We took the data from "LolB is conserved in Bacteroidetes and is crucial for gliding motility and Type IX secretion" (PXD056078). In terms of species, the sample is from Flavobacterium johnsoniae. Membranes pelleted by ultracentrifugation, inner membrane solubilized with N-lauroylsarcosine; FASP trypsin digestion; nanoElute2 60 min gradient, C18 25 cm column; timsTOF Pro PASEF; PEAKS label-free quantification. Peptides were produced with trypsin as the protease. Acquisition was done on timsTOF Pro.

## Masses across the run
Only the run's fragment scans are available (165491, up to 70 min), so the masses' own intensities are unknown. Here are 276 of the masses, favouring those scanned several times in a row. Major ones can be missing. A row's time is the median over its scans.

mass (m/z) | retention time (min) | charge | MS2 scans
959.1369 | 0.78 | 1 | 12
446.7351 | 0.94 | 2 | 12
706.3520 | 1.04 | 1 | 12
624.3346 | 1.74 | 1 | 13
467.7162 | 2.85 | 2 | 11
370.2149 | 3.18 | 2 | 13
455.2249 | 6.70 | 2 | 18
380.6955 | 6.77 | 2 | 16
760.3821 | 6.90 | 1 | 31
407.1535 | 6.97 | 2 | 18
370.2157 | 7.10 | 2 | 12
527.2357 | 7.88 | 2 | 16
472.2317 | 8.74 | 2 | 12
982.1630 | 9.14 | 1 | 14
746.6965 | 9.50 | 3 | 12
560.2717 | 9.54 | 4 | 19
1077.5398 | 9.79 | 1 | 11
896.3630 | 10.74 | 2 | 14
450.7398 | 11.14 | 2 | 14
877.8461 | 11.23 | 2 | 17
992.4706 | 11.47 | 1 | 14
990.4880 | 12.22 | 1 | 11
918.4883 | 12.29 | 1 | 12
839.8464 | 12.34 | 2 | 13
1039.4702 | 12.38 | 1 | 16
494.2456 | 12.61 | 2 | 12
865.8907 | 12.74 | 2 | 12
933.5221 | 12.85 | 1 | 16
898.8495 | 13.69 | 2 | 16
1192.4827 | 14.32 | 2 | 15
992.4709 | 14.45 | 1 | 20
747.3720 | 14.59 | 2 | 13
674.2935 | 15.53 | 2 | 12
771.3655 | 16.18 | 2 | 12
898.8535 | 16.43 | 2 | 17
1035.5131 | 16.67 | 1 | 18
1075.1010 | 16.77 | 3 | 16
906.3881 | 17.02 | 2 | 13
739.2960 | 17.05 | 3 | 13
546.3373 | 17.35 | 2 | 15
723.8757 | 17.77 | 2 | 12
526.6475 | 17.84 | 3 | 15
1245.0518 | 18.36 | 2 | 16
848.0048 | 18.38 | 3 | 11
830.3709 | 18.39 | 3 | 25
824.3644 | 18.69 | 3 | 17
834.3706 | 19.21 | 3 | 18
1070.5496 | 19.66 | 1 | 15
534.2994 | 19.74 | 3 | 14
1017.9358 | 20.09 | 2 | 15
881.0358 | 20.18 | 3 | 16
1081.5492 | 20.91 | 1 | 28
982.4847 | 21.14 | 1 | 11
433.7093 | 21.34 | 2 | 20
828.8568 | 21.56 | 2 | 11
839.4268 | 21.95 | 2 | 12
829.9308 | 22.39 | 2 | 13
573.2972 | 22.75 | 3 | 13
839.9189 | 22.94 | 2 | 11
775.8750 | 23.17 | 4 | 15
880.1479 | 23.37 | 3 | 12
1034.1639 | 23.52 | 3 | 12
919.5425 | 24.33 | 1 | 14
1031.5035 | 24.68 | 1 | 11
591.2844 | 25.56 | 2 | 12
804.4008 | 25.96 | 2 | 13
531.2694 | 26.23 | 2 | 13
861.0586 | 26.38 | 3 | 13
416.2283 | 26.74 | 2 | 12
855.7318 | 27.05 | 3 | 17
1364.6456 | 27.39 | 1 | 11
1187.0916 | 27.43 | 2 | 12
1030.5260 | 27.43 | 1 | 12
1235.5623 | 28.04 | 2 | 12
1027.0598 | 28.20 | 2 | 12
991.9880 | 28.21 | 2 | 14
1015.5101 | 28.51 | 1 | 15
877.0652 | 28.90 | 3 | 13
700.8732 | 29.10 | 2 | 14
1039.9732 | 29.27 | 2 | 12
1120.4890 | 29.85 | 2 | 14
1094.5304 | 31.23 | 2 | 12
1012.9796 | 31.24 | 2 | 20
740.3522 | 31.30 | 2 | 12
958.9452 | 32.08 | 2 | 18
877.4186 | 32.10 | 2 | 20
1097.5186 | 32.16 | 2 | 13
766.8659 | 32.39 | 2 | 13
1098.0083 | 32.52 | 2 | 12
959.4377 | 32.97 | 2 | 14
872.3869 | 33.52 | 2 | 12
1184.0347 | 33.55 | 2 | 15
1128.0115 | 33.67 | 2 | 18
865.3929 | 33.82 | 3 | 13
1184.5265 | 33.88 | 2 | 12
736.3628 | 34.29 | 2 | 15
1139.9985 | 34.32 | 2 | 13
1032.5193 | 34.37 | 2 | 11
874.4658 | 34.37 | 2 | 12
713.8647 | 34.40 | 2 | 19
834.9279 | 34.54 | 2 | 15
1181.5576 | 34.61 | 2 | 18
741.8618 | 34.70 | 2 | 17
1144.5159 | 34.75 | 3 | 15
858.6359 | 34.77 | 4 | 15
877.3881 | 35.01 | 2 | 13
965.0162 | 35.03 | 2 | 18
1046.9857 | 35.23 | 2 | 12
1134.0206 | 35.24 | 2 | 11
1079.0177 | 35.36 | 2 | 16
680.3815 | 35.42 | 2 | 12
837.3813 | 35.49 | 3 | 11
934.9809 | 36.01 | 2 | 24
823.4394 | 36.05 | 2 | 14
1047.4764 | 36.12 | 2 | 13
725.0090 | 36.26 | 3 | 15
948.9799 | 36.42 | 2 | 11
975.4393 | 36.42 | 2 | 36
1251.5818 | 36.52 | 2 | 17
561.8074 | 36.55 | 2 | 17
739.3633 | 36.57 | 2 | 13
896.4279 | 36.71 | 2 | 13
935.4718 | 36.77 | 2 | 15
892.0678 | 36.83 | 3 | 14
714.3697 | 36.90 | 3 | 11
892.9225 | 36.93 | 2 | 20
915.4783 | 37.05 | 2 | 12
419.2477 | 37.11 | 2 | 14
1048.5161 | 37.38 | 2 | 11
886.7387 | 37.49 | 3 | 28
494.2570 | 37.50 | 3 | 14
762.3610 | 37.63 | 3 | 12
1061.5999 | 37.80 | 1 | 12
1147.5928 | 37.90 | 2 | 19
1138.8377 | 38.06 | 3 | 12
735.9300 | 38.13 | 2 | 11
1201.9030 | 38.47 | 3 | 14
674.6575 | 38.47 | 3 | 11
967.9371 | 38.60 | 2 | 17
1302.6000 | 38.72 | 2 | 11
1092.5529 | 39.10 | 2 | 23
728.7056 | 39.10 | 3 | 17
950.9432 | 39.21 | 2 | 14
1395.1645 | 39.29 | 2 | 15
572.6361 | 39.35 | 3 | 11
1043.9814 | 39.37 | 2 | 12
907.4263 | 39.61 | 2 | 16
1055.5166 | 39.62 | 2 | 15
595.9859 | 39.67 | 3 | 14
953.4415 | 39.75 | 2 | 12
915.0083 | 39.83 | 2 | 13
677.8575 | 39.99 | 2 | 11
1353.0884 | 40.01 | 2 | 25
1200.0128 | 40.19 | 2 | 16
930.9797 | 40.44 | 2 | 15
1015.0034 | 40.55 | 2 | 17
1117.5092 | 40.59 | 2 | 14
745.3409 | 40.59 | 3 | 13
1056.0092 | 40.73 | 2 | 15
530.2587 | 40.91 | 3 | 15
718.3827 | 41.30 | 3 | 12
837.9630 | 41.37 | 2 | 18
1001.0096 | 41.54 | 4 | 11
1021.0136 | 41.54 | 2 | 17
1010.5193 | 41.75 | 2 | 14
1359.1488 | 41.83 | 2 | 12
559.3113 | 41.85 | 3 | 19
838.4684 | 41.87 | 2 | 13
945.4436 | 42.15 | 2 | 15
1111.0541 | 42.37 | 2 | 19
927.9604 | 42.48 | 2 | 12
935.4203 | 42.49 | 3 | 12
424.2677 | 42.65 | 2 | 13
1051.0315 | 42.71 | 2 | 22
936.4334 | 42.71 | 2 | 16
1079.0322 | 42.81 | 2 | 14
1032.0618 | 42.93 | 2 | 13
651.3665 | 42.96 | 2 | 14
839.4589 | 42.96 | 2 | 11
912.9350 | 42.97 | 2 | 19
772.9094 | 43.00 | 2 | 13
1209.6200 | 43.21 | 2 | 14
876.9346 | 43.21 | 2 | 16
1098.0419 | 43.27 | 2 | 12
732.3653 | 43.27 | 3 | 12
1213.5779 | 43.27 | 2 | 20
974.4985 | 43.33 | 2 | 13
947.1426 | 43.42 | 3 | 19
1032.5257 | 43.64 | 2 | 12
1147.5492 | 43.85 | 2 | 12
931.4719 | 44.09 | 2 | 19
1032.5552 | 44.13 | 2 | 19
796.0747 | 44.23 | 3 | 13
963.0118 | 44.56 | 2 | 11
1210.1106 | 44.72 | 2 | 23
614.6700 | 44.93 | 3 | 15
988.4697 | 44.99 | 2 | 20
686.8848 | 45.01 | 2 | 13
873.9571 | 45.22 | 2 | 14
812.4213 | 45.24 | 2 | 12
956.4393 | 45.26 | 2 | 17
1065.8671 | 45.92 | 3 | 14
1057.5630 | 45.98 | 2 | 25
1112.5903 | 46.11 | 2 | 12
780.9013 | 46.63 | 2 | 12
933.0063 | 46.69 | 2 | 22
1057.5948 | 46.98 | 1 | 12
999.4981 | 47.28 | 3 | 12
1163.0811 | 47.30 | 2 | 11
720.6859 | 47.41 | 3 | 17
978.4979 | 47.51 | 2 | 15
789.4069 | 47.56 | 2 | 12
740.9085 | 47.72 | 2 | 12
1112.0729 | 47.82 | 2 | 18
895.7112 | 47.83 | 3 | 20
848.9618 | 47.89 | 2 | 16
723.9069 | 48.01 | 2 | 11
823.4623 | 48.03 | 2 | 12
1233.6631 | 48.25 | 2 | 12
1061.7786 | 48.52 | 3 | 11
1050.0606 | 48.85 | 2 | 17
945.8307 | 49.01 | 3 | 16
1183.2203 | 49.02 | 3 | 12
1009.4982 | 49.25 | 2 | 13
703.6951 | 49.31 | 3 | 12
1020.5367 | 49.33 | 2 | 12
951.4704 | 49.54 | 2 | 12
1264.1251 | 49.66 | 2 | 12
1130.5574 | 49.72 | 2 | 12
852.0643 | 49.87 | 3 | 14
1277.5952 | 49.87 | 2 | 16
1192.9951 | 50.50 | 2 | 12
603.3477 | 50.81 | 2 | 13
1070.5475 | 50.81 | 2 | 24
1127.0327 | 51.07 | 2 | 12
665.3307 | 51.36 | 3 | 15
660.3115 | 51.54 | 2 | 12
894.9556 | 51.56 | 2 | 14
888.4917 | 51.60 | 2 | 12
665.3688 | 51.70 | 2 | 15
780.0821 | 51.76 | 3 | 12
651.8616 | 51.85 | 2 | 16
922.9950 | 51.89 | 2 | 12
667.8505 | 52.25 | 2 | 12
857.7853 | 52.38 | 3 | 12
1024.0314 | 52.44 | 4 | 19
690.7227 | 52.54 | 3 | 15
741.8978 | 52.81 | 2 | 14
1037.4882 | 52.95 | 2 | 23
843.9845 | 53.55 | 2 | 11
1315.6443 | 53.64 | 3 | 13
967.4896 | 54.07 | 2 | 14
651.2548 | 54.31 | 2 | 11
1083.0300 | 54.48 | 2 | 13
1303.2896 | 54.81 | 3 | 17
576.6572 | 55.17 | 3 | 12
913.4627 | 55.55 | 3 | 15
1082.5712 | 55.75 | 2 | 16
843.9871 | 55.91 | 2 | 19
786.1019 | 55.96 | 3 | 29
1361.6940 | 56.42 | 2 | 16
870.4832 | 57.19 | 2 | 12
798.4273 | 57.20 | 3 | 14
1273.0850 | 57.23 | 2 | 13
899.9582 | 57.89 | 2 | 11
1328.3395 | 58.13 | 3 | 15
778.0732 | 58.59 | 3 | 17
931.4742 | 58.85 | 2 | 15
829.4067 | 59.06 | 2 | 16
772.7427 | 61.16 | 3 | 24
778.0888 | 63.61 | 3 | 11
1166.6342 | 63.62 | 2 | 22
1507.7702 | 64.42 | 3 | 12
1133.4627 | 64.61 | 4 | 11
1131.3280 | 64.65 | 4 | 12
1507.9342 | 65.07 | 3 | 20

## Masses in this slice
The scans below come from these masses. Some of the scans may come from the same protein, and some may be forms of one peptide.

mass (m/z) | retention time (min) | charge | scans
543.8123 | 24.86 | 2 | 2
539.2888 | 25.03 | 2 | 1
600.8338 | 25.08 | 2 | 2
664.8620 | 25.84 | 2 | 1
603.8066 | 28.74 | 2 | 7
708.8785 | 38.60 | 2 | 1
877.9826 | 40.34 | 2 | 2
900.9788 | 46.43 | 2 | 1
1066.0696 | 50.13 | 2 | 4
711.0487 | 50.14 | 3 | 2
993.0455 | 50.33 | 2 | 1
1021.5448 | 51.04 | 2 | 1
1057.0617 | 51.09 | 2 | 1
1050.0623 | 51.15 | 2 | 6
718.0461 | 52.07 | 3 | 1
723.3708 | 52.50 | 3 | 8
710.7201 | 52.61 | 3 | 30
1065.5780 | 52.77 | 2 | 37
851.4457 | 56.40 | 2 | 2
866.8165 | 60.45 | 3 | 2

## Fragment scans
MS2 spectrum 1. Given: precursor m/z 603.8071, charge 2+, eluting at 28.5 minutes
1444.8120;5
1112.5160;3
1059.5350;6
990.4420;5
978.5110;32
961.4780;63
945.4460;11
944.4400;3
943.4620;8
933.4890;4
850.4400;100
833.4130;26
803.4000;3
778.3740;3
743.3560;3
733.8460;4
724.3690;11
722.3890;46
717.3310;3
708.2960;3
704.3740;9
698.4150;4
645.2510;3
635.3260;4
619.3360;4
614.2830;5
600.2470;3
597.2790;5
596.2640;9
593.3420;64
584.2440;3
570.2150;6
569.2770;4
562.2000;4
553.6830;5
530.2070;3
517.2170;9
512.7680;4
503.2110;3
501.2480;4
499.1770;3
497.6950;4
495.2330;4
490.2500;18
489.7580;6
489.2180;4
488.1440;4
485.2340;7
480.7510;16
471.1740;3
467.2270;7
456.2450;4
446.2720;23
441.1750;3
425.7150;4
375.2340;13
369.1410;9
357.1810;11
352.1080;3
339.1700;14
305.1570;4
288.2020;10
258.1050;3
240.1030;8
Labelled peaks: 288.2020: y2 | 375.2340: y3 | 446.2720: y4 | 593.3420: y5 | 722.3890: y6 | 850.4400: y7 | 978.5110: y8 | 489.7580: y8 2+ | 357.1810: b3 | 485.2340: b4 | 614.2830: b5 | 704.3740: y6-H2O | 833.4130: y7-NH3 | 961.4780: y8-NH3 | 480.7510: y8-H2O 2+ | 339.1700: b3-H2O | 467.2270: b4-H2O | 596.2640: b5-H2O
First choice: EVQQEFASLR
Match confidence: 0.99
Protein: Ferritin (Fjoh_0690, A5FM49)

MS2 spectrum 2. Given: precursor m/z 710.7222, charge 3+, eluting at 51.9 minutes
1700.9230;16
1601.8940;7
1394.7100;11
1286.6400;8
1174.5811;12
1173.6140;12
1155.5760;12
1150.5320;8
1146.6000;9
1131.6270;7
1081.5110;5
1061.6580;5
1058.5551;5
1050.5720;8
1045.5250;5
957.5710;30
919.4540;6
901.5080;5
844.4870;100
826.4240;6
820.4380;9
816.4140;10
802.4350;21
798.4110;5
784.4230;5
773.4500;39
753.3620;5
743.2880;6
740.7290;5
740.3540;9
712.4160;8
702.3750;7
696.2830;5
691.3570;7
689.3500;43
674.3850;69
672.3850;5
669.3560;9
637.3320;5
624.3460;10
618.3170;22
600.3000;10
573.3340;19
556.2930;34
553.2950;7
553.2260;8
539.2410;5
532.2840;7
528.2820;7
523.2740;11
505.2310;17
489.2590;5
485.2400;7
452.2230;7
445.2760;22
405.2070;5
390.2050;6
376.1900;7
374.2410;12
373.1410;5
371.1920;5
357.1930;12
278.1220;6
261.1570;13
Labelled peaks: 261.1570: y2 | 374.2410: y3 | 445.2760: y4 | 573.3340: y5 | 674.3850: y6 | 773.4500: y7 | 844.4870: y8 | 957.5710: y9 | 376.1900: b3 | 505.2310: b4 | 618.3170: b5 | 689.3500: b6 | 802.4350: b7 | 600.3000: b5-H2O | 784.4230: b7-H2O | 1155.5760: b10-H2O | 390.2050: int. FEI
First choice: EVFEIALQNEIAVTQAINK
Match confidence: 0.99
Protein: Ferritin (Fjoh_0690, A5FM49)

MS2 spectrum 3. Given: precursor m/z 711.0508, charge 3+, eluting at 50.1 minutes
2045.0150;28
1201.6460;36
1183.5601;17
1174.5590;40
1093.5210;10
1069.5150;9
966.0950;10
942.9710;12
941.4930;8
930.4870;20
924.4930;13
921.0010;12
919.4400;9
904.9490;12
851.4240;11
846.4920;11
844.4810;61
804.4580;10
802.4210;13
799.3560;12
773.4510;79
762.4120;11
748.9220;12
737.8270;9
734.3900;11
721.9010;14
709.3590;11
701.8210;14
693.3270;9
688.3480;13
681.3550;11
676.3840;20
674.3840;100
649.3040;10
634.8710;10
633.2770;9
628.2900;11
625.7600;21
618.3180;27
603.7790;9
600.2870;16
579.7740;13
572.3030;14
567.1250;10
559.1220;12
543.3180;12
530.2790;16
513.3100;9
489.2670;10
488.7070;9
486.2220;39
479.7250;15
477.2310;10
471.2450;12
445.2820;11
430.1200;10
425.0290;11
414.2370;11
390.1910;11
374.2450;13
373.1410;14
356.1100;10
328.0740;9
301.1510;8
Against scan 2, this peptide measures about 0.99 Da heavier. Recurring here: scan 2's b5, b7, y3, y4, y6, y7 and y8.
Labelled peaks: 374.2450: y3 | 445.2820: y4 | 674.3840: y6 | 773.4510: y7 | 844.4810: y8 | 1201.6460: y11 | 721.9010: y13 2+ | 618.3180: b5 | 802.4210: b7 | 930.4870: b8 | 1174.5590: b10 | 414.2370: y8-NH3 2+ | 301.1510: int. TQA | 486.2220: int. LQN(deam)E
First choice: EVFEIALQN(deam)EIAVTQAINK
Match confidence: 0.95
Protein: Ferritin (Fjoh_0690, A5FM49)

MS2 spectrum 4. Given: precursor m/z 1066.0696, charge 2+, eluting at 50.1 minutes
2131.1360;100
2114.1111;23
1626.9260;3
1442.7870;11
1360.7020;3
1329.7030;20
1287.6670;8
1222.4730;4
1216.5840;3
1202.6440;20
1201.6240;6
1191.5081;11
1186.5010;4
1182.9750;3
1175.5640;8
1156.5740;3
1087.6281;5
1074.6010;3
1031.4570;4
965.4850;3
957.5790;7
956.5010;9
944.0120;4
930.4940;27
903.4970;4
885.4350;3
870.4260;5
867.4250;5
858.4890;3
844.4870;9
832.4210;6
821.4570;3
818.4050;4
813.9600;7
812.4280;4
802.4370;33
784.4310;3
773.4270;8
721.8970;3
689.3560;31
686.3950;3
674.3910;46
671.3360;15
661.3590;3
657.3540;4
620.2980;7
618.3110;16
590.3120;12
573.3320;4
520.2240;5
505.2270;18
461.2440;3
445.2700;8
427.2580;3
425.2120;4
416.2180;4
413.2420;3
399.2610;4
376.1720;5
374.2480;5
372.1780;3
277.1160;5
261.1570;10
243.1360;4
The same neutral mass as scan 3, in a different charge state and at about the same time. Shared peaks include that scan's b5, b7, b8, y6, y8, y11 and y13 2+.
Labelled peaks: 261.1570: y2 | 445.2700: y4 | 573.3320: y5 | 674.3910: y6 | 844.4870: y8 | 957.5790: y9 | 1201.6240: y11 | 1329.7030: y12 | 1442.7870: y13 | 721.8970: y13 2+ | 1626.9260: y15 | 813.9600: y15 2+ | 505.2270: b4 | 618.3110: b5 | 689.3560: b6 | 802.4370: b7 | 930.4940: b8 | 1287.6670: b11 | 657.3540: y6-NH3 | 671.3360: b6-H2O | 784.4310: b7-H2O | 1156.5740: b10-H2O | 661.3590: a6 | 2131.1360: precursor | 243.1360: int. EI | 413.2420: int. EIAV | 427.2580: int. EIAL
First choice: EVFEIALQN(deam)EIAVTQAINK
Match confidence: 0.95
Protein: Ferritin (Fjoh_0690, A5FM49)

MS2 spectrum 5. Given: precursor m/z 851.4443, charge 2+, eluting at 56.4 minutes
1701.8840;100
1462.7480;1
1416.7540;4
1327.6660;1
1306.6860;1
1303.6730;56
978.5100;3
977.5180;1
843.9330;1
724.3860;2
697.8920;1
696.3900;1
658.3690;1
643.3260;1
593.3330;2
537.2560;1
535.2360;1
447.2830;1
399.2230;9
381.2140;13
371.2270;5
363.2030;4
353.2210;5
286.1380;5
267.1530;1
Labelled peaks: 593.3330: y5 | 978.5100: y8 | 1303.6730: y11 | 1416.7540: y12 | 286.1380: b3 | 399.2230: b4 | 724.3860: b7 | 1327.6660: b12 | 643.3260: y11-H2O 2+ | 381.2140: b4-H2O | 371.2270: a4 | 696.3900: a7 | 1701.8840: precursor
First choice: TPSIPEVQQEFASLR
Match confidence: 0.90
Protein: Ferritin (Fjoh_0690, A5FM49)

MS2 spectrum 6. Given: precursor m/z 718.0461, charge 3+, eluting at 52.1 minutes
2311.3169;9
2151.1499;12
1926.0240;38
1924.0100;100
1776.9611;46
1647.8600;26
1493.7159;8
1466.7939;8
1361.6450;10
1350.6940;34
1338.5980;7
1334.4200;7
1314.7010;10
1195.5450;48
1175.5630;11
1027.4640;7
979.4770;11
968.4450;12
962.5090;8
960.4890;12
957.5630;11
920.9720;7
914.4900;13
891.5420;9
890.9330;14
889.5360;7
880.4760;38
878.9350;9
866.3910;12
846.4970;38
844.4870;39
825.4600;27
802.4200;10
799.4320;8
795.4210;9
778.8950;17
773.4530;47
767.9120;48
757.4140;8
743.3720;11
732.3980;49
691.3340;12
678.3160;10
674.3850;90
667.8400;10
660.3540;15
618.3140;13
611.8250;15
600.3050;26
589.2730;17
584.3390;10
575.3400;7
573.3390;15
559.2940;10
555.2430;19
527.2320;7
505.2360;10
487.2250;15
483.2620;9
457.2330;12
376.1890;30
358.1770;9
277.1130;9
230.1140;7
Relative to scan 2, the neutral mass is about 21.97 Da heavier. Recurring here: scan 2's b4, b5, b7, y5, y6, y7, y8 and y9.
Labelled peaks: 573.3390: y5 | 674.3850: y6 | 773.4530: y7 | 844.4870: y8 | 957.5630: y9 | 611.8250: y11 2+ | 1350.6940: y12 | 732.3980: y13 2+ | 767.9120: y14 2+ | 1776.9611: y16 | 1924.0100: y17 | 962.5090: y17 2+ | 376.1890: b3 | 505.2360: b4 | 618.3140: b5 | 802.4200: b7 | 1195.5450: b10 | 880.4760: y16-NH3 2+ | 358.1770: b3-H2O | 487.2250: b4-H2O | 600.3050: b5-H2O | 1361.6450: b12-H2O | 230.1140: int. TQ
First choice: EVFEIALQNEIAVTQAINK + a sodium ion in place of a proton (+21.982 Da) (site open)
Match confidence: 0.90
Protein: Ferritin (Fjoh_0690, A5FM49)

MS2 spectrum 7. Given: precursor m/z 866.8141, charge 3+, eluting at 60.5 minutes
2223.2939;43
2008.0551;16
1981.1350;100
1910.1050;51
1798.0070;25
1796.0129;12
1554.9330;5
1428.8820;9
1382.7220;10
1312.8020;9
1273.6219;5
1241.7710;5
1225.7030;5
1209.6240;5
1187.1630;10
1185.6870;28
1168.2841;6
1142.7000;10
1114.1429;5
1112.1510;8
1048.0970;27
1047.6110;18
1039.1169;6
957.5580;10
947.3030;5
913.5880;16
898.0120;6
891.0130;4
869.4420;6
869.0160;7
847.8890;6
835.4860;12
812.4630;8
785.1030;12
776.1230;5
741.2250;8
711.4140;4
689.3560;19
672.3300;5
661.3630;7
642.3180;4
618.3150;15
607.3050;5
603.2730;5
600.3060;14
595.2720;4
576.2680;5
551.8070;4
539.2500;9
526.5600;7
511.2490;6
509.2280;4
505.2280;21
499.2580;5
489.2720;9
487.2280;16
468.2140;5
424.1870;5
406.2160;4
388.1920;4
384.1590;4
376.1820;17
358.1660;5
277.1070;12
Labelled peaks: 913.5880: y8 | 1142.7000: y10 | 1241.7710: y11 | 1312.8020: y12 | 1554.9330: y14 | 1910.1050: y17 | 1981.1350: y18 | 1047.6110: y19 2+ | 2223.2939: y20 | 1112.1510: y20 2+ | 1185.6870: y21 2+ | 376.1820: b3 | 505.2280: b4 | 618.3150: b5 | 689.3560: b6 | 1039.1169: y19-NH3 2+ | 487.2280: b4-H2O | 600.3060: b5-H2O | 661.3630: a6 | 489.2720: int. VFEI
First choice: EVFEIALQNEIAVTQAINK(cam)VIAK
Match confidence: 0.35
Protein: Ferritin (Fjoh_0690, A5FM49), if the peptide is right

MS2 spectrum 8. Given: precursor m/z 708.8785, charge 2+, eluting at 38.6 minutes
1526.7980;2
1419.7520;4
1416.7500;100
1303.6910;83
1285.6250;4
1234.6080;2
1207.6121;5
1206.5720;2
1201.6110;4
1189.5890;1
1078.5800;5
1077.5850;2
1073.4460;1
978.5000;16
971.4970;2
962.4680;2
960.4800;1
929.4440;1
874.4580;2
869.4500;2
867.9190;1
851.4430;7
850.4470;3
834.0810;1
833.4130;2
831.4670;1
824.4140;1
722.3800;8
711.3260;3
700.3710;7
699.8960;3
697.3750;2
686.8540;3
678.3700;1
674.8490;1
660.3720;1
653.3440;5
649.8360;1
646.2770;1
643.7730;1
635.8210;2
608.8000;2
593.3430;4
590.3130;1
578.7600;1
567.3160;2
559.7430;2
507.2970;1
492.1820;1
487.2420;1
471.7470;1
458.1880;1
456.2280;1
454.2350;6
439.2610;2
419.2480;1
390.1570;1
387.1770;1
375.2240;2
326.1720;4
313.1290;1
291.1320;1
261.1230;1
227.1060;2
Compared with scan 1, the neutral mass is about 210.14 Da heavier. Recurring here: that scan's y5, y6, y7 and y8. Shifted by that mass: scan 1's b3 to 567.3160 (b5 here), b5 to 824.4140 (b7 here).
Labelled peaks: 593.3430: y5 | 722.3800: y6 | 850.4470: y7 | 978.5000: y8 | 1077.5850: y9 | 439.2610: b4 | 567.3160: b5 | 824.4140: b7 | 971.4970: b8 | 833.4130: y7-NH3 | 960.4800: y8-H2O | 1189.5890: y10-NH3 | 700.3710: precursor-NH3 2+ | 1416.7500: precursor
First choice: IPEVQQEFASLR
Match confidence: 0.90
Protein: Ferritin (Fjoh_0690, A5FM49)

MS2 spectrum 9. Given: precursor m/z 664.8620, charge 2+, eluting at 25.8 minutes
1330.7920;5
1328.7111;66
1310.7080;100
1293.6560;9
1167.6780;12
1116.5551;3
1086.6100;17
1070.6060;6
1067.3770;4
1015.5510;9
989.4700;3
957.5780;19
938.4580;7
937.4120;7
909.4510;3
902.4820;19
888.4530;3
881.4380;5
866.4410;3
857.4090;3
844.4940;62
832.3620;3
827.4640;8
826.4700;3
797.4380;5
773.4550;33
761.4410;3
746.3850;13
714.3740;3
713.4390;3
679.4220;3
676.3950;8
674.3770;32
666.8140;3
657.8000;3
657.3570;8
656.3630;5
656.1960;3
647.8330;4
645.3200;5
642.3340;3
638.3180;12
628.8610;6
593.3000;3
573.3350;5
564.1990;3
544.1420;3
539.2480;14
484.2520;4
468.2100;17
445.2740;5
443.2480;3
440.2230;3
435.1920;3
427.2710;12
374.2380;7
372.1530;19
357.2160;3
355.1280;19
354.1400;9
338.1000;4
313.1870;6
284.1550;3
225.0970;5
Compared with scan 2, the neutral mass is about 801.44 Da lighter. Shared peaks include that scan's y3, y4, y5, y6, y7, y8 and y9.
Labelled peaks: 374.2380: y3 | 445.2740: y4 | 573.3350: y5 | 674.3770: y6 | 773.4550: y7 | 844.4940: y8 | 957.5780: y9 | 1086.6100: y10 | 372.1530: b3 | 357.2160: y3-NH3 | 656.3630: y6-H2O | 657.3570: y6-NH3 | 826.4700: y8-H2O | 827.4640: y8-NH3 | 225.0970: b2-H2O | 354.1400: b3-H2O | 355.1280: b3-NH3 | 468.2100: b4-NH3 | 539.2480: b5-NH3 | 638.3180: b6-NH3 | 866.4410: b8-H2O | 938.4580: b9-NH3 | 1328.7111: precursor | 313.1870: int. QAI
First choice: QNEIAVTQAINK
Match confidence: 0.99
Protein: Ferritin (Fjoh_0690, A5FM49)

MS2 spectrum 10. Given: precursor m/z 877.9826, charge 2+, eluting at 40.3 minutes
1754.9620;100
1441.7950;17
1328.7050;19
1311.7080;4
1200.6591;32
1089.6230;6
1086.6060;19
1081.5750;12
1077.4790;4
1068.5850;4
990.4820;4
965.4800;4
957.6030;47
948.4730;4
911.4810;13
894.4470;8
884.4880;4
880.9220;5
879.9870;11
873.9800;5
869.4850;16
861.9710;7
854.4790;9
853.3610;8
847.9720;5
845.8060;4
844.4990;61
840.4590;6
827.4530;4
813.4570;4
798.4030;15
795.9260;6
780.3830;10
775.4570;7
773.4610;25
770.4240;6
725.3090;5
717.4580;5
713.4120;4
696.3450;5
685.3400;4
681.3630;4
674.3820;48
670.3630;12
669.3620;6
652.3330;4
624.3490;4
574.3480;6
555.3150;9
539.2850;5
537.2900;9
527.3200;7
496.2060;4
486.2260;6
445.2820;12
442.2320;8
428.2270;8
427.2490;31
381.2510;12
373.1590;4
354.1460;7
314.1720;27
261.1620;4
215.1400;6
Relative to scan 2, the neutral mass is about 375.19 Da lighter. The peaks in common include that scan's y4, y6, y7 and y8. Shifted by that mass: that scan's b7 to 427.2490 (b4 here).
Labelled peaks: 445.2820: y4 | 674.3820: y6 | 773.4610: y7 | 844.4990: y8 | 1086.6060: y10 | 1200.6591: y11 | 1328.7050: y12 | 1441.7950: y13 | 813.4570: y15 2+ | 314.1720: b3 | 427.2490: b4 | 555.3150: b5 | 669.3620: b6 | 798.4030: b7 | 911.4810: b8 | 1081.5750: b10 | 827.4530: y8-NH3 | 1068.5850: y10-H2O | 1311.7080: y12-NH3 | 652.3330: b6-NH3 | 780.3830: b7-H2O | 894.4470: b8-NH3 | 965.4800: b9-NH3 | 215.1400: a2 | 527.3200: a5 | 869.4850: precursor-NH3 2+ | 1754.9620: precursor
First choice: EIALQNEIAVTQAINK
Match confidence: 0.99
Protein: Ferritin (Fjoh_0690, A5FM49)

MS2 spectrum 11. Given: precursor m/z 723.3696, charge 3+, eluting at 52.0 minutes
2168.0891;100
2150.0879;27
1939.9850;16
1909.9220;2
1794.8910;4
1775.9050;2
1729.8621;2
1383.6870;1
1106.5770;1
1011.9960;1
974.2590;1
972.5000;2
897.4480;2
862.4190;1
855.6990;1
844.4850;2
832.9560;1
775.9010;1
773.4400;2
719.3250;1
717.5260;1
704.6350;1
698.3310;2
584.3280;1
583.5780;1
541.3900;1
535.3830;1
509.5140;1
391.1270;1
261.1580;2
Labelled peaks: 261.1580: y2 | 773.4400: y7 | 844.4850: y8 | 775.9010: y14 2+ | 1939.9850: y17 | 1794.8910: b16 | 1775.9050: y16-NH3 | 2168.0891: precursor
First choice: EVFEIALQNEIAVTQAINK, carrying a calcium ion in place of two protons (+37.947 Da) at an undetermined site
Match confidence: 0.40
Protein: Ferritin (Fjoh_0690, A5FM49), if the peptide is right

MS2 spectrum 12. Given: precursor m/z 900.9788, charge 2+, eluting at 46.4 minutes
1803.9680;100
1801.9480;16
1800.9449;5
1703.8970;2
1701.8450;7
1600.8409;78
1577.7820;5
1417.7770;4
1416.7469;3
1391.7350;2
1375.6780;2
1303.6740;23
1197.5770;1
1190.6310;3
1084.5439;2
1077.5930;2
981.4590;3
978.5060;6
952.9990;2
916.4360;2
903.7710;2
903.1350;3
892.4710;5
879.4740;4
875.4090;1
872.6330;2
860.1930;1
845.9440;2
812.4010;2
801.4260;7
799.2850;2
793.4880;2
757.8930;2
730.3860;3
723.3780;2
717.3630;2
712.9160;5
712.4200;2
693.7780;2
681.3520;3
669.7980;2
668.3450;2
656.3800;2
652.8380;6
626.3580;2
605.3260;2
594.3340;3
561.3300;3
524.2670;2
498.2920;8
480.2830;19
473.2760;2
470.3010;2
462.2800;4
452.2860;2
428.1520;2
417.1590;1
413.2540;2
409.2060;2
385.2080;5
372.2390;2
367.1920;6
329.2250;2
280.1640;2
Against scan 5, the neutral mass is about 99.07 Da heavier. Shared peaks include scan 5's y8, y11 and y12. Moved by the same mass: scan 5's b3 to 385.2080 (b4 here), b4 to 498.2920 (b5 here).
Labelled peaks: 978.5060: y8 | 1303.6740: y11 | 1416.7469: y12 | 1600.8409: y14 | 385.2080: b4 | 498.2920: b5 | 280.1640: b3-H2O | 367.1920: b4-H2O | 480.2830: b5-H2O | 470.3010: a5 | 892.4710: precursor-NH3 2+ | 1800.9449: precursor
First choice: VTPSIPEVQQEFASLR
Match confidence: 0.65
Protein: Ferritin (Fjoh_0690, A5FM49), if the peptide is right

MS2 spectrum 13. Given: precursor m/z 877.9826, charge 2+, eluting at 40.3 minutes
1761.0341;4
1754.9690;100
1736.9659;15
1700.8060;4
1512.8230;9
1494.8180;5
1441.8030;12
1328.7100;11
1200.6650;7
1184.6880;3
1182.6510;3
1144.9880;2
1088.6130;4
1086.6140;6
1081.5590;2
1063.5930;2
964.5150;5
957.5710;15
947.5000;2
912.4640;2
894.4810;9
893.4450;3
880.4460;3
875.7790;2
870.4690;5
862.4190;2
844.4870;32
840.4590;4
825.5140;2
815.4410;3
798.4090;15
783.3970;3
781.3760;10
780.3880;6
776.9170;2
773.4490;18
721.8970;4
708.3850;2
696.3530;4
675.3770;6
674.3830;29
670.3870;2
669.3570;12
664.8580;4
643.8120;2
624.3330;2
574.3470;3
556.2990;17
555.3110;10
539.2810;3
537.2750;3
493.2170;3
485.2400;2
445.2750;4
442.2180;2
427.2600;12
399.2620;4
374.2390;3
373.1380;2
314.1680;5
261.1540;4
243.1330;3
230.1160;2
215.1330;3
Same precursor as scan 10 and at about the same time. Recurring here: scan 10's y4, y6, y7, y8, y10, y11, y12 and y13.
Labelled peaks: 261.1540: y2 | 374.2390: y3 | 445.2750: y4 | 674.3830: y6 | 773.4490: y7 | 844.4870: y8 | 957.5710: y9 | 1086.6140: y10 | 1200.6650: y11 | 1328.7100: y12 | 664.8580: y12 2+ | 1441.8030: y13 | 1512.8230: y14 | 243.1330: b2 | 314.1680: b3 | 427.2600: b4 | 555.3110: b5 | 669.3570: b6 | 798.4090: b7 | 1182.6510: b11 | 1494.8180: b14 | 556.2990: y5-NH3 | 780.3880: b7-H2O | 781.3760: b7-NH3 | 964.5150: b9-H2O | 1063.5930: b10-H2O | 399.2620: a4 | 1754.9690: precursor
First choice: EIALQNEIAVTQAINK
Match confidence: 0.99
Protein: Ferritin (Fjoh_0690, A5FM49)

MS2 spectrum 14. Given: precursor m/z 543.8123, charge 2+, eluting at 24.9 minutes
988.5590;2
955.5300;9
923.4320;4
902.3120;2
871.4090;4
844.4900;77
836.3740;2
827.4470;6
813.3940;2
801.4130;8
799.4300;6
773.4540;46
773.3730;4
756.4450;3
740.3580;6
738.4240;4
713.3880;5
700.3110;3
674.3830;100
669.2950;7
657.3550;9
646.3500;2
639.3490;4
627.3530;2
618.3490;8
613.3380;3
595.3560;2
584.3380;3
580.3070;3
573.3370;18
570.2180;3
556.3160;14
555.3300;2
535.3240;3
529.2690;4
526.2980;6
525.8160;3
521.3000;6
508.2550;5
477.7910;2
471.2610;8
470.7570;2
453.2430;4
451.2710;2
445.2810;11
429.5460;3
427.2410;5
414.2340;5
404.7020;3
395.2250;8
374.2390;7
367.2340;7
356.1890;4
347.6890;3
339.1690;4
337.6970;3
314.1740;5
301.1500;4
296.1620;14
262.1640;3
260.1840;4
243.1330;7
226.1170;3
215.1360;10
Compared with scan 9, the neutral mass is about 242.10 Da lighter. Shared peaks include that scan's y3, y4, y5, y6, y7 and y8.
Labelled peaks: 374.2390: y3 | 445.2810: y4 | 573.3370: y5 | 674.3830: y6 | 337.6970: y6 2+ | 773.4540: y7 | 844.4900: y8 | 243.1330: b2 | 314.1740: b3 | 713.3880: b7 | 556.3160: y5-NH3 | 657.3550: y6-NH3 | 827.4470: y8-NH3 | 414.2340: y8-NH3 2+ | 296.1620: b3-H2O | 395.2250: b4-H2O | 215.1360: a2 | 301.1500: int. TQA
First choice: EIAVTQAINK
Match confidence: 0.99
Protein: Ferritin (Fjoh_0690, A5FM49)

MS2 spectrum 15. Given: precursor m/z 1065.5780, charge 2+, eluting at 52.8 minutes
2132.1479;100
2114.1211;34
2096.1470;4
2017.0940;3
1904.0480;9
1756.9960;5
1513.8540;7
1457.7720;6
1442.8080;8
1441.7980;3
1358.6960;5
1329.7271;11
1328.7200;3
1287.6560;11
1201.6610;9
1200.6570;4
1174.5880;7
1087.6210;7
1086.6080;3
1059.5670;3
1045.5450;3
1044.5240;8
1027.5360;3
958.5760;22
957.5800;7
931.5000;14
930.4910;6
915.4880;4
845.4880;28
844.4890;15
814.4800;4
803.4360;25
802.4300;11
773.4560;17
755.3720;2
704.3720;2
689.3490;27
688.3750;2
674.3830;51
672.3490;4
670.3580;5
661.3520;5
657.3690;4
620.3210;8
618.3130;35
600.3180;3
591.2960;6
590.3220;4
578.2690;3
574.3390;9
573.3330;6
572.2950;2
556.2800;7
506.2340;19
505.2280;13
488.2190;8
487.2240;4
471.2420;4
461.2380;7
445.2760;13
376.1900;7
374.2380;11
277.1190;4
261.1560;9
Same neutral mass as scan 2, in a different charge state. Recurring here: scan 2's y2, y3, y4, y5, y6, y7, y8 and y9.
Labelled peaks: 261.1560: y2 | 374.2380: y3 | 445.2760: y4 | 573.3330: y5 | 674.3830: y6 | 773.4560: y7 | 844.4890: y8 | 957.5800: y9 | 1086.6080: y10 | 1200.6570: y11 | 1328.7200: y12 | 1441.7980: y13 | 376.1900: b3 | 505.2280: b4 | 618.3130: b5 | 689.3490: b6 | 802.4300: b7 | 930.4910: b8 | 1044.5240: b9 | 487.2240: b4-H2O | 661.3520: a6 | 461.2380: int. FEIA
First choice: EVFEIALQNEIAVTQAINK
Match confidence: 0.99
Protein: Ferritin (Fjoh_0690, A5FM49)

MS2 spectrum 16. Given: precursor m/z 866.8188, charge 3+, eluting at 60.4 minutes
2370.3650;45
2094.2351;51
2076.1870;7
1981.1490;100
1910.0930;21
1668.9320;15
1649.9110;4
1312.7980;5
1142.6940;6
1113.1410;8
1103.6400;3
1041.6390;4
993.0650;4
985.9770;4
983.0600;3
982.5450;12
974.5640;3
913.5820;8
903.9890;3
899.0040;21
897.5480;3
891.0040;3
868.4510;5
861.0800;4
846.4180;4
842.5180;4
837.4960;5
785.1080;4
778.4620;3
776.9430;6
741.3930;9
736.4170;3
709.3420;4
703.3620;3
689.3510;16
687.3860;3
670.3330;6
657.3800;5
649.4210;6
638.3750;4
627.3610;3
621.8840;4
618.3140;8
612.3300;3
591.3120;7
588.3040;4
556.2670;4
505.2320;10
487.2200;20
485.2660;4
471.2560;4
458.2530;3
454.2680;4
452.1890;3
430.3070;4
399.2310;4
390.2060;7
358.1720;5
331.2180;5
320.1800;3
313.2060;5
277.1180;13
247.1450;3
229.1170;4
Against scan 2, the neutral mass is about 468.29 Da heavier. The peaks in common include that scan's b4, b5 and b6. Moved by the same mass: scan 2's y4 to 913.5820 (y8 here), y5 to 1041.6390 (y9 here), y6 to 1142.6940 (y10 here), y8 to 1312.7980 (y12 here).
Labelled peaks: 430.3070: y4 | 913.5820: y8 | 1041.6390: y9 | 1142.6940: y10 | 1312.7980: y12 | 1668.9320: y15 | 899.0040: y16 2+ | 1910.0930: y17 | 1981.1490: y18 | 2094.2351: y19 | 2370.3650: y21 | 229.1170: b2 | 505.2320: b4 | 618.3140: b5 | 689.3510: b6 | 982.5450: y18-NH3 2+ | 2076.1870: y19-H2O | 1103.6400: y20-NH3 2+ | 358.1720: b3-H2O | 487.2200: b4-H2O | 247.1450: int. VF | 277.1180: int. FE | 390.2060: int. FEI
First choice: EVFEIALQNEIAVTQAINK(cam)VIAK
Match confidence: 0.70
Protein: Ferritin (Fjoh_0690, A5FM49), if the peptide is right

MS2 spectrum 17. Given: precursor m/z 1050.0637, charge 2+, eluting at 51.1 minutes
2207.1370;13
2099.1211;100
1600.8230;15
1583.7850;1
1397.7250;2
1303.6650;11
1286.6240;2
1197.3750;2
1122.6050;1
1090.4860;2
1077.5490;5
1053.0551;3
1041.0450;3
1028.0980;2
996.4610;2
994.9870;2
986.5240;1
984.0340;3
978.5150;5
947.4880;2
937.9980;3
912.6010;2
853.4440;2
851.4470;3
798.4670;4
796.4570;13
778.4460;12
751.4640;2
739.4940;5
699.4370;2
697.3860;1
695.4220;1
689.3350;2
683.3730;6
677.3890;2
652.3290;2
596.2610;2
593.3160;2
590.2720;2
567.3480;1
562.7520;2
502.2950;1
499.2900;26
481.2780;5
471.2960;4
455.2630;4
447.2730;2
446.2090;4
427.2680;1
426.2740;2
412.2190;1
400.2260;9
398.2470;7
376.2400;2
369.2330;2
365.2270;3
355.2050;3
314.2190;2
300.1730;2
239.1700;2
Against scan 5, the neutral mass is about 397.24 Da heavier. The peaks in common include that scan's y8 and y11. Shifted by that mass: scan 5's b3 to 683.3730 (b8 here), b4 to 796.4570 (b9 here).
Labelled peaks: 978.5150: y8 | 1077.5490: y9 | 1303.6650: y11 | 652.3290: y11 2+ | 1600.8230: y14 | 851.4470: y15 2+ | 398.2470: b5 | 499.2900: b6 | 683.3730: b8 | 796.4570: b9 | 1286.6240: y11-NH3 | 1583.7850: y14-NH3 | 984.0340: y18-H2O 2+ | 481.2780: b6-H2O | 778.4460: b9-H2O | 471.2960: a6 | 1041.0450: precursor-H2O 2+ | 2099.1211: precursor
First choice: GGIAVTPSIPEVQQEFASLR
Match confidence: 0.85
Protein: Ferritin (Fjoh_0690, A5FM49)

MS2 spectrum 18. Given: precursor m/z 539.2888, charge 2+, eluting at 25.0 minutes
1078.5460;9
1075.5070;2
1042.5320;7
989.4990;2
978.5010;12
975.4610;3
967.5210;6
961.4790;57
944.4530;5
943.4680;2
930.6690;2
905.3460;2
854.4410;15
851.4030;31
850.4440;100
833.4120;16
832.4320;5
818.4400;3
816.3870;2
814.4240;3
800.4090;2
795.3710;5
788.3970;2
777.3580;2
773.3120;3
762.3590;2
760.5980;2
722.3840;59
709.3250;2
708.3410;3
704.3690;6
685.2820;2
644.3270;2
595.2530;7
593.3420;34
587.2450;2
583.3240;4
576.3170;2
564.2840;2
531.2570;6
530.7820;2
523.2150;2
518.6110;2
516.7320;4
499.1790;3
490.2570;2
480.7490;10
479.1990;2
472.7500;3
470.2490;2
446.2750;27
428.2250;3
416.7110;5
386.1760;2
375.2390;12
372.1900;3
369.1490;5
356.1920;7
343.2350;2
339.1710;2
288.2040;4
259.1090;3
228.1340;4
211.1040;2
Relative to scan 1, the neutral mass is about 129.04 Da lighter. The peaks in common include that scan's y2, y3, y4, y5, y6, y7 and y8. Shifted by that mass: that scan's b4 to 356.1920 (b3 here).
Labelled peaks: 288.2040: y2 | 375.2390: y3 | 446.2750: y4 | 593.3420: y5 | 722.3840: y6 | 850.4440: y7 | 978.5010: y8 | 228.1340: b2 | 356.1920: b3 | 576.3170: y5-NH3 | 704.3690: y6-H2O | 832.4320: y7-H2O | 833.4120: y7-NH3 | 961.4790: y8-NH3 | 480.7490: y8-H2O 2+ | 339.1710: b3-NH3 | 530.7820: precursor-NH3 2+
First choice: VQQEFASLR
Match confidence: 0.99
Protein: Ferritin (Fjoh_0690, A5FM49)

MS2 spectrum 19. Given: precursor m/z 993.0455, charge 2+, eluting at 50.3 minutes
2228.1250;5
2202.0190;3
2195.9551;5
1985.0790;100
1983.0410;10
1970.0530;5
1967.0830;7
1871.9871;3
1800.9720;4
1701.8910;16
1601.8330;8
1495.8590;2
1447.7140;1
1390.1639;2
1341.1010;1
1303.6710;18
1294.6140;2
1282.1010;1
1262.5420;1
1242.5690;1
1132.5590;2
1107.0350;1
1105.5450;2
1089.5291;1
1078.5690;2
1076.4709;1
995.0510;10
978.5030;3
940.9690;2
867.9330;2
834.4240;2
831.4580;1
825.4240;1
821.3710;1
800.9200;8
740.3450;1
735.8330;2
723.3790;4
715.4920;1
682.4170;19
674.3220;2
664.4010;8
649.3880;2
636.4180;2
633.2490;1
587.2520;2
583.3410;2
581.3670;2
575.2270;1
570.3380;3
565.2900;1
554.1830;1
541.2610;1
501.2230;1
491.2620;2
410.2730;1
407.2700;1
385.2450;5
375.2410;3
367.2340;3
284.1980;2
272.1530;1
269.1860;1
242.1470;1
Relative to scan 17, this peptide measures about 114.04 Da lighter. Recurring here: that scan's y8 and y11. Moved by the same mass: that scan's b6 to 385.2450 (b4 here), b9 to 682.4170 (b7 here).
Labelled peaks: 375.2410: y3 | 978.5030: y8 | 1303.6710: y11 | 800.9200: y14 2+ | 1701.8910: y15 | 1800.9720: y16 | 1871.9871: y17 | 284.1980: b3 | 385.2450: b4 | 682.4170: b7 | 367.2340: b4-H2O | 664.4010: b7-H2O | 1985.0790: precursor
First choice: IAVTPSIPEVQQEFASLR
Match confidence: 0.90
Protein: Ferritin (Fjoh_0690, A5FM49)

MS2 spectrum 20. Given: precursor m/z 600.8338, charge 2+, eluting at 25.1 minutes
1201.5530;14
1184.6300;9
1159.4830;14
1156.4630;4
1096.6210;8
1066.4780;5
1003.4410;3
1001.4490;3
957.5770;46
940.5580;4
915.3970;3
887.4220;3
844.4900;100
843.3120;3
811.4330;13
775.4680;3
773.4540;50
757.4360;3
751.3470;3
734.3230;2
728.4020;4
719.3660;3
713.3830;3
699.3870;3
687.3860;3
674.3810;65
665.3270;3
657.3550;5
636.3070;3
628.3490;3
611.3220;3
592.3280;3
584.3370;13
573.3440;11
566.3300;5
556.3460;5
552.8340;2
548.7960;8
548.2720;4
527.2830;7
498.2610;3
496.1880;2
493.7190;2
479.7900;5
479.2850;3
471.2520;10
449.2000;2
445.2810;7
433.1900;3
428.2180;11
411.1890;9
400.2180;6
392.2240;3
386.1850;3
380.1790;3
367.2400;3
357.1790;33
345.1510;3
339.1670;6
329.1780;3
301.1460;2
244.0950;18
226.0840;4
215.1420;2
Compared with scan 14, this peptide measures about 114.04 Da heavier. The peaks in common include scan 14's y4, y5, y6, y7 and y8. Moved by the same mass: scan 14's b2 to 357.1790 (b3 here), b3 to 428.2180 (b4 here).
Labelled peaks: 445.2810: y4 | 573.3440: y5 | 674.3810: y6 | 773.4540: y7 | 844.4900: y8 | 957.5770: y9 | 479.2850: y9 2+ | 244.0950: b2 | 357.1790: b3 | 428.2180: b4 | 527.2830: b5 | 657.3550: y6-NH3 | 940.5580: y9-NH3 | 226.0840: b2-H2O | 339.1670: b3-H2O | 411.1890: b4-NH3 | 329.1780: a3 | 400.2180: a4 | 592.3280: precursor-NH3 2+
First choice: NEIAVTQAINK
Match confidence: 0.99
Protein: Ferritin (Fjoh_0690, A5FM49)

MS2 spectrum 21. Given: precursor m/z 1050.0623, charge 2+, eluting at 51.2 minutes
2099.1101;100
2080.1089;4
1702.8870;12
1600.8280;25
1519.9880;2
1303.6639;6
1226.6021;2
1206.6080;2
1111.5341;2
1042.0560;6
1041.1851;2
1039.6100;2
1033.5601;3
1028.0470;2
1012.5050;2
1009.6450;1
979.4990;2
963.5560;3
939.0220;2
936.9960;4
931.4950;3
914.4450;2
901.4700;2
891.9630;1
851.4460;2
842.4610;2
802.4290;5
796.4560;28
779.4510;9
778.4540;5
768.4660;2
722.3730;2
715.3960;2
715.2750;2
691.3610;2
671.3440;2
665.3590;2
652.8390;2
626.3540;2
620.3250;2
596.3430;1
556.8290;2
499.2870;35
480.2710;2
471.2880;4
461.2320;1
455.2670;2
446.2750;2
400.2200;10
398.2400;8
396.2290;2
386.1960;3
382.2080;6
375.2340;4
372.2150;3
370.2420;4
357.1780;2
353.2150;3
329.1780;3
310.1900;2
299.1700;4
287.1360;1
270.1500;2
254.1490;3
Same precursor as scan 17 and at about the same time. Recurring here: scan 17's b5, b6, b9, y11, y14 and y15 2+.
Labelled peaks: 375.2340: y3 | 446.2750: y4 | 722.3730: y6 | 1206.6080: y10 | 1303.6639: y11 | 1600.8280: y14 | 851.4460: y15 2+ | 299.1700: b4 | 398.2400: b5 | 499.2870: b6 | 596.3430: b7 | 796.4560: b9 | 891.9630: y16-H2O 2+ | 665.3590: b8-H2O | 778.4540: b9-H2O | 370.2420: a5 | 768.4660: a9 | 2099.1101: precursor | 357.1780: int. EVQ
First choice: GGIAVTPSIPEVQQEFASLR
Match confidence: 0.90
Protein: Ferritin (Fjoh_0690, A5FM49)

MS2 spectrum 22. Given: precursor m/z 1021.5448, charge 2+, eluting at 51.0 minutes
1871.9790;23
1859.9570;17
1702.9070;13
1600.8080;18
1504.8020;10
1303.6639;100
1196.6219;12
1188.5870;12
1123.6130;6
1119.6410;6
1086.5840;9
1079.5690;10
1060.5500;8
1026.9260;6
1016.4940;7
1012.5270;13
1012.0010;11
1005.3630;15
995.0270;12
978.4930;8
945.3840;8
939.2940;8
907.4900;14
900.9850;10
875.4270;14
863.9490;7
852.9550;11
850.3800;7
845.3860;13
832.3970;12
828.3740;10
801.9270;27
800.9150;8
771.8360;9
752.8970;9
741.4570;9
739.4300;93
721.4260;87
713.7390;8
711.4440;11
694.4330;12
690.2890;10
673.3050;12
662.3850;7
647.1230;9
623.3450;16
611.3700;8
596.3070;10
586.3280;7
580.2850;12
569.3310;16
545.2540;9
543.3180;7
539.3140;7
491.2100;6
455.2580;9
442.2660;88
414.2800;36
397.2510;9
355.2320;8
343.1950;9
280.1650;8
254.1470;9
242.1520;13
Labelled peaks: 978.4930: y8 | 1303.6639: y11 | 1600.8080: y14 | 800.9150: y14 2+ | 900.9850: y16 2+ | 1871.9790: y17 | 242.1520: b3 | 442.2660: b5 | 539.3140: b6 | 739.4300: b8 | 1060.5500: y9-NH3 | 1188.5870: y10-H2O | 721.4260: b8-H2O | 1012.5270: precursor-H2O 2+
First choice: GIAVTPSIPEVQQEFASLR
Match confidence: 0.35
Protein: Ferritin (Fjoh_0690, A5FM49), if the peptide is right

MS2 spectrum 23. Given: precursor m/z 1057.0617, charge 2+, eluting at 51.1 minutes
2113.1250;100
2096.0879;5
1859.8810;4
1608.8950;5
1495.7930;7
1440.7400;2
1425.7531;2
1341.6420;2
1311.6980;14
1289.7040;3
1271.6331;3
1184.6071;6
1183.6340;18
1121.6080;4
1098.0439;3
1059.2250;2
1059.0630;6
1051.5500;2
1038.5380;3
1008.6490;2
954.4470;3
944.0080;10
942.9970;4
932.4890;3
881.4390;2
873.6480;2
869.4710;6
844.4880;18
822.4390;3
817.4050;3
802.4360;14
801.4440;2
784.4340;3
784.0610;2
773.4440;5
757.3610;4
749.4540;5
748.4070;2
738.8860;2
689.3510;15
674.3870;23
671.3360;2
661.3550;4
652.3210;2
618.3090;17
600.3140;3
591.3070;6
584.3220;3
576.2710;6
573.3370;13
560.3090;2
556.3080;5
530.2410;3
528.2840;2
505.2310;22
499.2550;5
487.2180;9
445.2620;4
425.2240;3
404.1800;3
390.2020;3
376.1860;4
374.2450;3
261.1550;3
Against scan 15, this peptide measures about 17.03 Da lighter. The peaks in common include that scan's b6, b7, y2, y3, y5, y6, y7 and y8. Moved by the same mass: scan 15's y11 to 1183.6340, y12 to 1311.6980.
Labelled peaks: 261.1550: y2 | 374.2450: y3 | 573.3370: y5 | 674.3870: y6 | 773.4440: y7 | 844.4880: y8 | 1183.6340: y11 | 1311.6980: y12 | 1495.7930: y14 | 748.4070: y14 2+ | 1608.8950: y15 | 869.4710: y16 2+ | 942.9970: y17 2+ | 376.1860: b3 | 505.2310: b4 | 618.3090: b5 | 689.3510: b6 | 802.4360: b7 | 556.3080: y5-NH3 | 487.2180: b4-H2O | 600.3140: b5-H2O | 671.3360: b6-H2O | 784.4340: b7-H2O | 661.3550: a6 | 2113.1250: precursor | 390.2020: int. FEI
First choice: EVFEIALQN(-nh3)EIAVTQAINK
Match confidence: 0.70
Protein: Ferritin (Fjoh_0690, A5FM49), if the peptide is right

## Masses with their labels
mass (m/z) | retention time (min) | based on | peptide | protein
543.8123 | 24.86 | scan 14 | EIAVTQAINK | Ferritin (A5FM49)
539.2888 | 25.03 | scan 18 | VQQEFASLR | Ferritin (A5FM49)
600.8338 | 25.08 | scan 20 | NEIAVTQAINK | Ferritin (A5FM49)
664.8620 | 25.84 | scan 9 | QNEIAVTQAINK | Ferritin (A5FM49)
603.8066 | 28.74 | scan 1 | EVQQEFASLR | Ferritin (A5FM49)
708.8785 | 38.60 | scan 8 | IPEVQQEFASLR | Ferritin (A5FM49)
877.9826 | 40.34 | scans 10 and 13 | EIALQNEIAVTQAINK | Ferritin (A5FM49)
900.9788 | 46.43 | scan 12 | VTPSIPEVQQEFASLR (uncertain) | Ferritin (A5FM49), if the peptide is right
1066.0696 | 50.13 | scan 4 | EVFEIALQN(deam)EIAVTQAINK | Ferritin (A5FM49)
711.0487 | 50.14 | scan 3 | EVFEIALQN(deam)EIAVTQAINK | Ferritin (A5FM49)
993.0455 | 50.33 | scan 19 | IAVTPSIPEVQQEFASLR | Ferritin (A5FM49)
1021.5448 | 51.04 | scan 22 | GIAVTPSIPEVQQEFASLR (only a guess) | Ferritin (A5FM49), if the peptide is right
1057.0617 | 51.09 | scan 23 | EVFEIALQN(-nh3)EIAVTQAINK (uncertain) | Ferritin (A5FM49), if the peptide is right
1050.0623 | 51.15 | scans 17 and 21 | GGIAVTPSIPEVQQEFASLR | Ferritin (A5FM49)
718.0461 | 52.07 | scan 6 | EVFEIALQNEIAVTQAINK with a sodium ion in place of a proton (+21.982 Da) (unlocalised) | Ferritin (A5FM49)
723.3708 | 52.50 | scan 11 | EVFEIALQNEIAVTQAINK + a calcium ion in place of two protons (+37.947 Da) (site open) (only a guess) | Ferritin (A5FM49), if the peptide is right
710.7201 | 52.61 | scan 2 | EVFEIALQNEIAVTQAINK | Ferritin (A5FM49)
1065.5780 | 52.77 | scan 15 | EVFEIALQNEIAVTQAINK | Ferritin (A5FM49)
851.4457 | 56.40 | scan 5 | TPSIPEVQQEFASLR | Ferritin (A5FM49)
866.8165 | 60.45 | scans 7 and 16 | EVFEIALQNEIAVTQAINK(cam)VIAK (uncertain) | Ferritin (A5FM49), if the peptide is right

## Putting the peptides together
- Scans 1, 2, 3, 4, 5, 6, 8, 9, 10, 13, 14, 15, 17, 18, 19, 20 and 21: 11 peptides of Ferritin (Fjoh_0690, A5FM49). These scans cover residues 74-112 of its 172 residues. Scans 7, 11, 12, 16, 22 and 23 may belong here too.